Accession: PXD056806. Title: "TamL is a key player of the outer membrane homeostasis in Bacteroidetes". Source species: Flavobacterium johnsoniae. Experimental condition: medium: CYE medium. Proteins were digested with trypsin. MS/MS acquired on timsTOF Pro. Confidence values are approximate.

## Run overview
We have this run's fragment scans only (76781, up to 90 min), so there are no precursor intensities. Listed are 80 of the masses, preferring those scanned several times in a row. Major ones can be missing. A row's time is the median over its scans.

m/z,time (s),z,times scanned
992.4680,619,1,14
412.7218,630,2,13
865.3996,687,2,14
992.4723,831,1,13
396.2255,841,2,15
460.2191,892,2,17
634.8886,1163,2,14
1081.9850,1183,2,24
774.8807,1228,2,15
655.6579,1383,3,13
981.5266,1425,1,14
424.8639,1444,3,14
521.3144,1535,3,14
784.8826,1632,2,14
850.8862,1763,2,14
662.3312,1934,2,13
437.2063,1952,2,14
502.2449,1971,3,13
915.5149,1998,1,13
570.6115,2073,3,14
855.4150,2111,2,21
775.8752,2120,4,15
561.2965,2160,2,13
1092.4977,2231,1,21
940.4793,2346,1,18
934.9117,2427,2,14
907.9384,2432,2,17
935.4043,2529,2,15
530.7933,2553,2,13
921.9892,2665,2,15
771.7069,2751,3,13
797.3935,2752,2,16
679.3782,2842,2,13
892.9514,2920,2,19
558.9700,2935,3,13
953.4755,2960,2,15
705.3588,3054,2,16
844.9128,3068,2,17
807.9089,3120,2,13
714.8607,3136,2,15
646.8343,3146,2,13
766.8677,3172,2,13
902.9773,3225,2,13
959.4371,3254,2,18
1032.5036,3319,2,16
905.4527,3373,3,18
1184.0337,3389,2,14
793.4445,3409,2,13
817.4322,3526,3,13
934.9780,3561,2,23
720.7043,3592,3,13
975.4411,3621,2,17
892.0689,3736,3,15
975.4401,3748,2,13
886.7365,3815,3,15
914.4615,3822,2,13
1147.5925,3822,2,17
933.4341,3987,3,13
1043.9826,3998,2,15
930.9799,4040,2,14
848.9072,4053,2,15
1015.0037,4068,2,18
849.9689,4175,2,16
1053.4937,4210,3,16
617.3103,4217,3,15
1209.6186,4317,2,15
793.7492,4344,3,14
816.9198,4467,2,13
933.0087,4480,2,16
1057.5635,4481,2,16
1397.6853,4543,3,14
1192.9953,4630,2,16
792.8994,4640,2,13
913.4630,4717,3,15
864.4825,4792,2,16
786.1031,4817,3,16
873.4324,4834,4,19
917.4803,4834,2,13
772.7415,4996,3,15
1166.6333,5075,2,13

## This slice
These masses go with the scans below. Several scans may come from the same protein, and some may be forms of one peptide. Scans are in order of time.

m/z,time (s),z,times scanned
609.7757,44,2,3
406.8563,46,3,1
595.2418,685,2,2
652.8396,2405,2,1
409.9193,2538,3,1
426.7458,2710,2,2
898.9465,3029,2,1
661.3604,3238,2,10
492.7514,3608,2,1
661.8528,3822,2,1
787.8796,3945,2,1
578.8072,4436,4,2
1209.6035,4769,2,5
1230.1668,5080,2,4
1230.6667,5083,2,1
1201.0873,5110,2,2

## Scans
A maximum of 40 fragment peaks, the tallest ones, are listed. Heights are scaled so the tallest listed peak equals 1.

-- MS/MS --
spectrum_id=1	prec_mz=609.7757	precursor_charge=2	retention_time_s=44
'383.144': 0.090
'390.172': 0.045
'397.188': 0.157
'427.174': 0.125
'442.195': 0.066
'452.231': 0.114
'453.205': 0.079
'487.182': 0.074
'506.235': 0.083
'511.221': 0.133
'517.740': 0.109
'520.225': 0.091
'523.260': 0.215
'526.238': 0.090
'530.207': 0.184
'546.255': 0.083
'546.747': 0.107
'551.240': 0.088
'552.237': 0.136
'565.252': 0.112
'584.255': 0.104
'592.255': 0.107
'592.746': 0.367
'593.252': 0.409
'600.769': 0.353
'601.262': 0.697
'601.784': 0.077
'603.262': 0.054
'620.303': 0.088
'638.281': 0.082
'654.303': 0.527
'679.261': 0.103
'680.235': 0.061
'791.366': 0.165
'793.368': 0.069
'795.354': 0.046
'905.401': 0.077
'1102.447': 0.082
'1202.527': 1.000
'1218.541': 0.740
Candidate: QGQNHMAYNR [confident]
Fragment assignments: 452.231 y3 | 453.205 y7 2+ | 506.235 y4-NH3 | 523.260 y4 | 565.252 b5 | 600.769 precursor-H2O 2+ | 601.262 precursor-NH3 2+ | 654.303 y5 | 679.261 b6-NH3 | 791.366 y6 | 905.401 y7 | 1218.541 precursor

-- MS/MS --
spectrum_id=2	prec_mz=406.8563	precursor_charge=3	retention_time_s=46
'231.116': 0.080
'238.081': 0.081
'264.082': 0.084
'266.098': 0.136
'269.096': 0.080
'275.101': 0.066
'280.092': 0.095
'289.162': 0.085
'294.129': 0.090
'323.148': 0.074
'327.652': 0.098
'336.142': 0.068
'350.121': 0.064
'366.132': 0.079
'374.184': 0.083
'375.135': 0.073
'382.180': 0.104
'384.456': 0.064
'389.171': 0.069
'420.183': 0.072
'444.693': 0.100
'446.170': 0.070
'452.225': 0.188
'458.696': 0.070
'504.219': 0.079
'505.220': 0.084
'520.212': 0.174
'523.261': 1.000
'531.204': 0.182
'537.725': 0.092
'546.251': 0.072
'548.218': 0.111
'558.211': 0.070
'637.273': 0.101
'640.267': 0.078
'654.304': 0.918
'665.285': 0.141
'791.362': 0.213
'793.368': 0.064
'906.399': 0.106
Same neutral mass as scan 1, in a different charge state and at about the same time. The peaks in common include that scan's y3, y4, y5 and y6.
Candidate: QGQNHMAYNR [probable]
Fragment assignments: 289.162 y2 | 327.652 y5 2+ | 444.693 y7-NH3 2+ | 452.225 y3 | 523.261 y4 | 548.218 b5-NH3 | 637.273 y5-NH3 | 654.304 y5 | 791.362 y6

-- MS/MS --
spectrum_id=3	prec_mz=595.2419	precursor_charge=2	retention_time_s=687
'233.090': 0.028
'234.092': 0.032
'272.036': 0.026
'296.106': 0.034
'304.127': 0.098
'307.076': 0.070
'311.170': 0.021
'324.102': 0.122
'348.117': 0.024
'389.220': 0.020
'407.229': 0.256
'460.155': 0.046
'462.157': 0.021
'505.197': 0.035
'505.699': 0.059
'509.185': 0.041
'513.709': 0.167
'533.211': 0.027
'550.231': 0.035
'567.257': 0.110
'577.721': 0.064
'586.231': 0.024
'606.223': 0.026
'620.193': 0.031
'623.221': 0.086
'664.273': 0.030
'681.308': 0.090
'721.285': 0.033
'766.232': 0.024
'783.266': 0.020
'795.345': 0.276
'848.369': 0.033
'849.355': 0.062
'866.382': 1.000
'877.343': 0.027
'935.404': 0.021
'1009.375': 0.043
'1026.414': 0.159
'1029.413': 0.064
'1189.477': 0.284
Candidate: YC(cam)ANNC(cam)PYK [confident]
Fragment assignments: 296.106 a2 | 324.102 b2 | 389.220 y3-H2O | 407.229 y3 | 505.197 y8-NH3 2+ | 509.185 b4 | 513.709 y8 2+ | 550.231 y4-NH3 | 567.257 y4 | 586.231 precursor-H2O 2+ | 623.221 b5 | 664.273 y5-NH3 | 681.308 y5 | 766.232 b6-NH3 | 783.266 b6 | 795.345 y6 | 849.355 y7-NH3 | 866.382 y7 | 1009.375 y8-NH3 | 1026.414 y8 | 1189.477 precursor

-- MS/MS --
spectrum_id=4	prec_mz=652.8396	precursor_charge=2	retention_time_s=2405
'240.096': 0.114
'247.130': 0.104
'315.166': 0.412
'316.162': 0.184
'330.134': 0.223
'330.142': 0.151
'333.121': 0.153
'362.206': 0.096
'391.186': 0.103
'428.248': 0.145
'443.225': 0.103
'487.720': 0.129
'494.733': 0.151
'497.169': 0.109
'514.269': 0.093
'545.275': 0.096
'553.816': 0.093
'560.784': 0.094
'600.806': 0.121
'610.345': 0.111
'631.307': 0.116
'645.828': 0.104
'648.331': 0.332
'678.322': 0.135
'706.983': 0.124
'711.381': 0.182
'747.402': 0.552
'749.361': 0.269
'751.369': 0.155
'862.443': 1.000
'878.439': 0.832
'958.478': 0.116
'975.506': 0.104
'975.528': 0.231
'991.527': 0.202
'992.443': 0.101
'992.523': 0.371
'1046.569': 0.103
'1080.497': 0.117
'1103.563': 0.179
Candidate: NSGAIIAGSSWNK [probable]
Fragment assignments: 330.142 b4 | 443.225 b5 | 678.322 y6 | 749.361 y7 | 862.443 y8 | 975.528 y9 | 1046.569 y10

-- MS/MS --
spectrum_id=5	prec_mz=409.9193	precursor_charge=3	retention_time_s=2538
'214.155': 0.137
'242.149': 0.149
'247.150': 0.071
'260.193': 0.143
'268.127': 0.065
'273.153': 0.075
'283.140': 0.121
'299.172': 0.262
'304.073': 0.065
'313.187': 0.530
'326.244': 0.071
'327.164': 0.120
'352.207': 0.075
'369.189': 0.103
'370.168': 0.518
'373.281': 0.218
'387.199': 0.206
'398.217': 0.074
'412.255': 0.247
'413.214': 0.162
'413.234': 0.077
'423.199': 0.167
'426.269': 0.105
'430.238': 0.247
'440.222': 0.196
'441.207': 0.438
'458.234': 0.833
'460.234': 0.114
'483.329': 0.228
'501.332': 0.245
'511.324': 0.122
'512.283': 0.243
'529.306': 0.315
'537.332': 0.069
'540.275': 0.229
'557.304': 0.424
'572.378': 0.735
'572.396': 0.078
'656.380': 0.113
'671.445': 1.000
Candidate: KGSNAVVAQLIK [confident]
Fragment assignments: 214.155 QL-CO internal | 242.149 QL internal | 260.193 y2 | 273.153 b3 | 299.172 VAQ internal | 313.187 AQL internal | 369.189 b4-H2O | 370.168 b4-NH3 | 373.281 y3 | 387.199 b4 | 412.255 VAQL internal | 426.269 AQLI internal | 430.238 a5 | 440.222 b5-H2O | 441.207 b5-NH3 | 458.234 b5 | 483.329 y4-H2O | 501.332 y4 | 529.306 a6 | 540.275 b6-NH3 | 557.304 b6 | 572.378 y5 | 656.380 b7 | 671.445 y6

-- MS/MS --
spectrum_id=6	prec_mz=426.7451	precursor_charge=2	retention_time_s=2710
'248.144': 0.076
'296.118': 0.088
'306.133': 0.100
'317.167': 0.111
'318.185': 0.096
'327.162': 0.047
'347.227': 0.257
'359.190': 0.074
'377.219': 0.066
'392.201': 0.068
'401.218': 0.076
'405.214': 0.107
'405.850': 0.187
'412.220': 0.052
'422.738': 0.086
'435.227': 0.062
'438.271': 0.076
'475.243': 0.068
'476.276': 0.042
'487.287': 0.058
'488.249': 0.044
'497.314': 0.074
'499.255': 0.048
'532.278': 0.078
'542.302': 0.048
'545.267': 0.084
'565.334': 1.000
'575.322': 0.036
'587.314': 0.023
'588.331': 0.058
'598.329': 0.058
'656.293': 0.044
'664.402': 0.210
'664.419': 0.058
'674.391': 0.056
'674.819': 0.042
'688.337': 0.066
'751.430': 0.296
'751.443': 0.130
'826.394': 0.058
Candidate: TSVAFSLK [confident]
Fragment assignments: 347.227 y3 | 359.190 b4 | 405.214 SVAF internal | 476.276 y4-H2O | 488.249 b5-H2O | 565.334 y5 | 664.402 y6 | 751.430 y7

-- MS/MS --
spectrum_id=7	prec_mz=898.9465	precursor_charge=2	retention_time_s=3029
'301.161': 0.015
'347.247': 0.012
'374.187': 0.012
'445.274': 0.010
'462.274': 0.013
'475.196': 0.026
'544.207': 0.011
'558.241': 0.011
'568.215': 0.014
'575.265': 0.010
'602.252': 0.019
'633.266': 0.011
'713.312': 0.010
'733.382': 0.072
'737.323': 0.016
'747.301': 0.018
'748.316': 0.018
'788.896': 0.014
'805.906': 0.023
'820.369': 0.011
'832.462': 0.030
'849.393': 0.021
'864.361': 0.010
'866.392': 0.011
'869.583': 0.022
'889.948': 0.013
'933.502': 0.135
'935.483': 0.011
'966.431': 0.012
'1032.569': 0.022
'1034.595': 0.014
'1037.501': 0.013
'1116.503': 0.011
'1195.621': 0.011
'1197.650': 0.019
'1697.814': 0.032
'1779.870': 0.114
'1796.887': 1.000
Candidate: VSWDNYVTVSNADAKK [probable]
Fragment assignments: 602.252 b5 | 733.382 y7 | 747.301 b6-H2O | 805.906 y14 2+ | 832.462 y8 | 889.948 precursor-H2O 2+ | 933.502 y9 | 1032.569 y10 | 1195.621 y11 | 1697.814 y15 | 1796.887 precursor

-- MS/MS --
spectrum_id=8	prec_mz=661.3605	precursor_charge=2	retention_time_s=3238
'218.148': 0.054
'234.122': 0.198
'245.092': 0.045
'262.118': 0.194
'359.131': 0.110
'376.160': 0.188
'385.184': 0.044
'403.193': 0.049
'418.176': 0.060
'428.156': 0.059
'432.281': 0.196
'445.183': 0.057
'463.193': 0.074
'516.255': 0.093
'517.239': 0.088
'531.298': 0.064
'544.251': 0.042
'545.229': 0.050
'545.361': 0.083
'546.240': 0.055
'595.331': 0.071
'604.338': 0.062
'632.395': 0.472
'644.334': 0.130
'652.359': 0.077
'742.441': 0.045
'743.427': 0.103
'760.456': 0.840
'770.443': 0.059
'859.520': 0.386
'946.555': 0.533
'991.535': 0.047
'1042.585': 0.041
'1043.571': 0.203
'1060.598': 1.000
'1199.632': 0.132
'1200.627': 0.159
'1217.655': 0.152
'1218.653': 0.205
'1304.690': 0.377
Candidate: NFNSVQSITLAK [confident]
Fragment assignments: 218.148 y2 | 234.122 a2 | 245.092 b2-NH3 | 262.118 b2 | 359.131 b3-NH3 | 376.160 b3 | 432.281 y4 | 445.183 b4-H2O | 463.193 b4 | 544.251 b5-H2O | 545.229 b5-NH3 | 545.361 y5 | 595.331 y11-H2O 2+ | 604.338 y11 2+ | 632.395 y6 | 652.359 precursor-H2O 2+ | 742.441 y7-H2O | 743.427 y7-NH3 | 760.456 y7 | 859.520 y8 | 946.555 y9 | 1042.585 y10-H2O | 1043.571 y10-NH3 | 1060.598 y10

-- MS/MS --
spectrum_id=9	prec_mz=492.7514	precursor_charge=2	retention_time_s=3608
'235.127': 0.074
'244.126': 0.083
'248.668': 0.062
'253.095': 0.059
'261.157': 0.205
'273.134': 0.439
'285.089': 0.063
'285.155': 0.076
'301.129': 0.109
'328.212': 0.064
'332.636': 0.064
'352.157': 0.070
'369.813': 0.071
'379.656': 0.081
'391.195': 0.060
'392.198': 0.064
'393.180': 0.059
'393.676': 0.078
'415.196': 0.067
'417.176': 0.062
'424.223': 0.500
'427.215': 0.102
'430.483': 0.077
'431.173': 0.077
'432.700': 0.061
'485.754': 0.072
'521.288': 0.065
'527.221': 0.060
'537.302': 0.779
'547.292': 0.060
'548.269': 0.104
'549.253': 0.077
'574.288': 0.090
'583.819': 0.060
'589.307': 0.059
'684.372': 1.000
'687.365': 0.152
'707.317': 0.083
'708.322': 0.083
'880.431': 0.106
Candidate: NWFLYNK [probable]
Fragment assignments: 244.126 y2-NH3 | 261.157 y2 | 273.134 a2 | 301.129 b2 | 391.195 LYN internal | 424.223 y3 | 427.215 y6-NH3 2+ | 431.173 b3-NH3 | 537.302 y4 | 684.372 y5 | 707.317 b5-NH3

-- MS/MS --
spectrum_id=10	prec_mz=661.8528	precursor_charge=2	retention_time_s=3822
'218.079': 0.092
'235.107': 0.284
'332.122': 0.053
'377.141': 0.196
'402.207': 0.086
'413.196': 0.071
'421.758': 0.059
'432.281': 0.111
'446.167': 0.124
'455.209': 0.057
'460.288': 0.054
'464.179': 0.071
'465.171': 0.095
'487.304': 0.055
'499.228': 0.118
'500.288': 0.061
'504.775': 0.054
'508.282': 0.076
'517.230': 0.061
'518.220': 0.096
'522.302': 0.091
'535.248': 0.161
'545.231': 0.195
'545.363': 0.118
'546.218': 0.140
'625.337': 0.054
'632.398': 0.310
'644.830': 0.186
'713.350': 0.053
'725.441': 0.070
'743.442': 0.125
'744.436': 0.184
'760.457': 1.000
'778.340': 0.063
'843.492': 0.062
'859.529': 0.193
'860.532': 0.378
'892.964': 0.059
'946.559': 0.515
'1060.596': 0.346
Against scan 8, the neutral mass is about 0.98 Da heavier. Recurring here: that scan's y4, y5, y6, y7, y8, y9 and y10. Shifted by that mass: that scan's b3 to 377.141, b4 to 464.179.
Candidate: N(deam)FNSVQSITLAK [confident]
Fragment assignments: 235.107 a2 | 377.141 b3 | 421.758 y8-NH3 2+ | 432.281 y4 | 446.167 b4-H2O | 464.179 b4 | 545.231 b5-H2O | 545.363 y5 | 546.218 b5-NH3 | 632.398 y6 | 743.442 y7-NH3 | 760.457 y7 | 778.340 b7 | 859.529 y8 | 946.559 y9 | 1060.596 y10

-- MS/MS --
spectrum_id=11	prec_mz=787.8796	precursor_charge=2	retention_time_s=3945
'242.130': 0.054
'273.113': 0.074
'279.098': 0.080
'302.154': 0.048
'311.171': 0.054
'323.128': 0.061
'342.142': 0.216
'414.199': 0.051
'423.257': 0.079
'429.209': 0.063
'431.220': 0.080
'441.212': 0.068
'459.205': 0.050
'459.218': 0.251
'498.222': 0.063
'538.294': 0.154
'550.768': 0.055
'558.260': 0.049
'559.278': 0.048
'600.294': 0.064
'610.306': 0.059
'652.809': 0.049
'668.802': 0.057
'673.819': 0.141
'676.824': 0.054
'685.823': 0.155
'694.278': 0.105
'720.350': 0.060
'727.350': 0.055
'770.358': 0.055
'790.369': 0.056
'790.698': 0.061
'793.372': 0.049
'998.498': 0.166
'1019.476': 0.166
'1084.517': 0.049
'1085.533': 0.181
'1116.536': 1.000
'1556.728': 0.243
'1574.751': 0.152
Candidate: SVNGTPGNFYDYLK [probable]
Fragment assignments: 279.098 YD internal | 423.257 y3 | 441.212 b5-H2O | 459.218 b5 | 538.294 y4 | 600.294 y10-H2O 2+ | 685.823 y12-H2O 2+ | 694.278 PGNFYD internal | 727.350 b8 | 1019.476 y8 | 1116.536 y9 | 1574.751 precursor

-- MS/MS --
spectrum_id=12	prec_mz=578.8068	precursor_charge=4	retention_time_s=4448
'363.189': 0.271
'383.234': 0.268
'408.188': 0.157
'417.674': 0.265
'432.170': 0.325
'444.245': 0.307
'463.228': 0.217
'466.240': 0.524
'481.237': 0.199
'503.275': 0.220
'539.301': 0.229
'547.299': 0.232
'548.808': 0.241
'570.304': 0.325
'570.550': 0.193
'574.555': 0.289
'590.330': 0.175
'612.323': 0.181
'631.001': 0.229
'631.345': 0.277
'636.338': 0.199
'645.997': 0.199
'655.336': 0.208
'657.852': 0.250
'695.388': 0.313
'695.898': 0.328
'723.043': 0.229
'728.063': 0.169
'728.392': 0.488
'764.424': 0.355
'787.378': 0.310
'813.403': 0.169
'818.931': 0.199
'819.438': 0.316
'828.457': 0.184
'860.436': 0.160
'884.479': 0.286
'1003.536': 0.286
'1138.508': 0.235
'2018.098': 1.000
Candidate: MYHLLEHVGTKPNVFYHVK [probable]
Fragment assignments: 432.170 b3 | 574.555 precursor-NH3 4+ | 655.336 b11 2+ | 787.378 b6 | 818.931 y14-H2O 2+ | 819.438 y14-H2O 2+ iso1 | 884.479 y15 2+ | 1003.536 y8 | 2018.098 y17

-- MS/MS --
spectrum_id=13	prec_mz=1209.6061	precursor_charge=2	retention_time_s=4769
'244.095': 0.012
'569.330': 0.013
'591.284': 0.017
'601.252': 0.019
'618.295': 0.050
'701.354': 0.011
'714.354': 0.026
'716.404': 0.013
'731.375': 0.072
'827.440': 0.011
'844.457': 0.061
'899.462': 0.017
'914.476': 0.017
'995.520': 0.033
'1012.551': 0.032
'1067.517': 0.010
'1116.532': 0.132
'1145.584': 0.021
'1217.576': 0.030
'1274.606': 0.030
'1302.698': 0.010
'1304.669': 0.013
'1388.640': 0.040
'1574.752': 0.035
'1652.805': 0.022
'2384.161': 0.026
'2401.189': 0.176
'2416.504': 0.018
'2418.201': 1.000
Candidate: QFQDVLLSVNGTPGNFYDYLK [probable]
Fragment assignments: 601.252 b5-NH3 | 618.295 b5 | 701.354 y5 | 714.354 b6-NH3 | 731.375 b6 | 827.440 b7-NH3 | 844.457 b7 | 914.476 b8-NH3 | 1012.551 b9-H2O | 1116.532 y9 | 1145.584 y20 2+ | 1217.576 y10 | 1274.606 y11 | 1388.640 y12 | 1574.752 y14 | 2418.201 precursor

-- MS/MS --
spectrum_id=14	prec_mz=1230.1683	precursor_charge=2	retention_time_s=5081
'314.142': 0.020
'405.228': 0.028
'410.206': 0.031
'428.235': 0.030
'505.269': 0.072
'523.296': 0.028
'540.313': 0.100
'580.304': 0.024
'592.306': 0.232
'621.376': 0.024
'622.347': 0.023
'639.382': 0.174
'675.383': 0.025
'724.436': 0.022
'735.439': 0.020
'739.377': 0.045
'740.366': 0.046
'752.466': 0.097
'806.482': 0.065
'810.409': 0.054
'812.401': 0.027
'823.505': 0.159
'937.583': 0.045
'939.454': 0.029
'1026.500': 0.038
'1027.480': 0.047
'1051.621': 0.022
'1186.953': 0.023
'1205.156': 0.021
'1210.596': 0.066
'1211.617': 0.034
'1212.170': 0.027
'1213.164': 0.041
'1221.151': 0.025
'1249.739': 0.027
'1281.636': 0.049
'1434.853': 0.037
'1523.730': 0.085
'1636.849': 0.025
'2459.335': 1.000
Candidate: NAQLLVLAINQALASEAFSTAGTR [confident]
Fragment assignments: 314.142 b3 | 410.206 b4-NH3 | 505.269 y5 | 523.296 b5-NH3 | 540.313 b5 | 592.306 y6 | 621.376 b6-H2O | 622.347 b6-NH3 | 639.382 b6 | 735.439 b7-NH3 | 739.377 y7 | 752.466 b7 | 806.482 b8-NH3 | 810.409 y8 | 823.505 b8 | 939.454 y9 | 1026.500 y10 | 1210.596 y12 | 1221.151 precursor-H2O 2+ | 1249.739 b12 | 1281.636 y13 | 1523.730 y15 | 1636.849 y16 | 2459.335 precursor

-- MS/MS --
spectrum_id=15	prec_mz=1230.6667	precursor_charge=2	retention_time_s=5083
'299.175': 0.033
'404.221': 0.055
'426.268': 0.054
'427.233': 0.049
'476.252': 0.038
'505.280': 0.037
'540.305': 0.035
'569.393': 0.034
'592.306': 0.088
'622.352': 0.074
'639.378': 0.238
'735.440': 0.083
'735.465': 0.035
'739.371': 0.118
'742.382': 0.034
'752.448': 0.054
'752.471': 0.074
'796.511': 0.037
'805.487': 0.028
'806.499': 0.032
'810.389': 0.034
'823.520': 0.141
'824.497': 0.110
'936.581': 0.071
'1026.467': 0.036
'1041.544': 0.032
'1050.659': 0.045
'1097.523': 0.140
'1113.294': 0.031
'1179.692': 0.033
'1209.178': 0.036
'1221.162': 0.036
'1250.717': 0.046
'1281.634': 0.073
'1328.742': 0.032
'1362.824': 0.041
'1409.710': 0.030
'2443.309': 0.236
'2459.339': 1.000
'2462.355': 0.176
Candidate: NAQLLVLAINQALASEAFSTAGTR selected as M+1 [possible]; or NAQLLVLAIN(deam)QALASEAFSTAGTR [unlikely]
Either deamidation, or the instrument picked a heavier isotope.
Fragment assignments under the best match: 404.221 y4 | 426.268 AQLL internal | 427.233 b4 | 505.280 y5 | 540.305 b5 | 592.306 y6 | 622.352 b6-NH3 | 639.378 b6 | 735.440 b7-NH3 | 739.371 y7 | 752.471 b7 | 805.487 b8-H2O | 810.389 y16-NH3 2+ | 823.520 b8 | 936.581 b9 | 1026.467 y10 | 1097.523 y11 | 1221.162 precursor-H2O 2+ | 1281.634 y13 | 1362.824 b13 | 1409.710 y14 | 2459.339 precursor

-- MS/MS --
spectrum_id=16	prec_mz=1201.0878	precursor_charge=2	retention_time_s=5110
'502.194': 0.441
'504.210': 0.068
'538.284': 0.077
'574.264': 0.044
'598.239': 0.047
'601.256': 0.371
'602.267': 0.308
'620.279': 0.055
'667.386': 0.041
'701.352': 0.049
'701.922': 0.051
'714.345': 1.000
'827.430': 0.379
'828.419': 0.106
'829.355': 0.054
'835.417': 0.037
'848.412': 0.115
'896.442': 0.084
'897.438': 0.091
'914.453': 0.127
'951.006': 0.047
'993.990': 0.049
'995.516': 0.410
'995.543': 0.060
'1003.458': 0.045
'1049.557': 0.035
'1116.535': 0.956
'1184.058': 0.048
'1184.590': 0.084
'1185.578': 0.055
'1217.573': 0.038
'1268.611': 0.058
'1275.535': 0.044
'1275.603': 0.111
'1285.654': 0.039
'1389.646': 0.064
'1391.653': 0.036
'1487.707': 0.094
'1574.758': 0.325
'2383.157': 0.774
Compared with scan 13, the neutral mass is about 17.04 Da lighter. The peaks in common include scan 13's y5, y9, y10 and y14. Shifted by that mass: that scan's b5 to 601.256, b6 to 714.345, b7 to 827.430.
Candidate: (pyro)-QFQDVLLSVNGTPGNFYDYLK [confident]
Fragment assignments: 502.194 b4 | 538.284 y4 | 601.256 b5 | 701.352 y5 | 714.345 b6 | 827.430 b7 | 835.417 y15-H2O 2+ | 848.412 y6 | 896.442 b8-H2O | 897.438 b8-NH3 | 914.453 b8 | 995.516 b9-H2O | 1116.535 y9 | 1184.590 b11 | 1217.573 y10 | 1268.611 b12-NH3 | 1285.654 b12 | 1487.707 y13 | 1574.758 y14

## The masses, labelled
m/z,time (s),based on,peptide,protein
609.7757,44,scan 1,QGQNHMAYNR,"4Fe-4S ferredoxin, iron-sulfur binding domain protein (A5FJF2)"
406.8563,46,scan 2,QGQNHMAYNR,"4Fe-4S ferredoxin, iron-sulfur binding domain protein (A5FJF2)"
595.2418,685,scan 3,YC(cam)ANNC(cam)PYK,"4Fe-4S ferredoxin, iron-sulfur binding domain protein (A5FJF2)"
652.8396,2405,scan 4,NSGAIIAGSSWNK,"4Fe-4S ferredoxin, iron-sulfur binding domain protein (A5FJF2)"
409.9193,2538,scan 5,KGSNAVVAQLIK,"4Fe-4S ferredoxin, iron-sulfur binding domain protein (A5FJF2)"
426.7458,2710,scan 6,TSVAFSLK,"4Fe-4S ferredoxin, iron-sulfur binding domain protein (A5FJF2)"
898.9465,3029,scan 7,VSWDNYVTVSNADAKK,"4Fe-4S ferredoxin, iron-sulfur binding domain protein (A5FJF2)"
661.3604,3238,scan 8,NFNSVQSITLAK,"4Fe-4S ferredoxin, iron-sulfur binding domain protein (A5FJF2)"
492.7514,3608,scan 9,NWFLYNK,"4Fe-4S ferredoxin, iron-sulfur binding domain protein (A5FJF2)"
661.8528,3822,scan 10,N(deam)FNSVQSITLAK,"4Fe-4S ferredoxin, iron-sulfur binding domain protein (A5FJF2)"
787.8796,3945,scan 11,SVNGTPGNFYDYLK,"4Fe-4S ferredoxin, iron-sulfur binding domain protein (A5FJF2)"
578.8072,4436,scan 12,MYHLLEHVGTKPNVFYHVK,"4Fe-4S ferredoxin, iron-sulfur binding domain protein (A5FJF2)"
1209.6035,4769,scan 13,QFQDVLLSVNGTPGNFYDYLK,"4Fe-4S ferredoxin, iron-sulfur binding domain protein (A5FJF2)"
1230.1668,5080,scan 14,NAQLLVLAINQALASEAFSTAGTR,"4Fe-4S ferredoxin, iron-sulfur binding domain protein (A5FJF2)"
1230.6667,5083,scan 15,NAQLLVLAINQALASEAFSTAGTR selected as M+1 (uncertain),"4Fe-4S ferredoxin, iron-sulfur binding domain protein (A5FJF2)"
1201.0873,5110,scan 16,(pyro)-QFQDVLLSVNGTPGNFYDYLK,"4Fe-4S ferredoxin, iron-sulfur binding domain protein (A5FJF2)"

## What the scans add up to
- Scans 1, 2, 3, 4, 5, 6, 7, 8, 9, 10, 11, 12, 13, 14, 15 and 16: 12 peptides of 4Fe-4S ferredoxin, iron-sulfur binding domain protein (Fjoh_1635, A5FJF2). These scans cover residues 356-379, 383-394, 430-437, 483-503, 505-517, 585-600, 672-683, 869-878, 884-892, 897-903 and 997-1015 of its 1019 residues.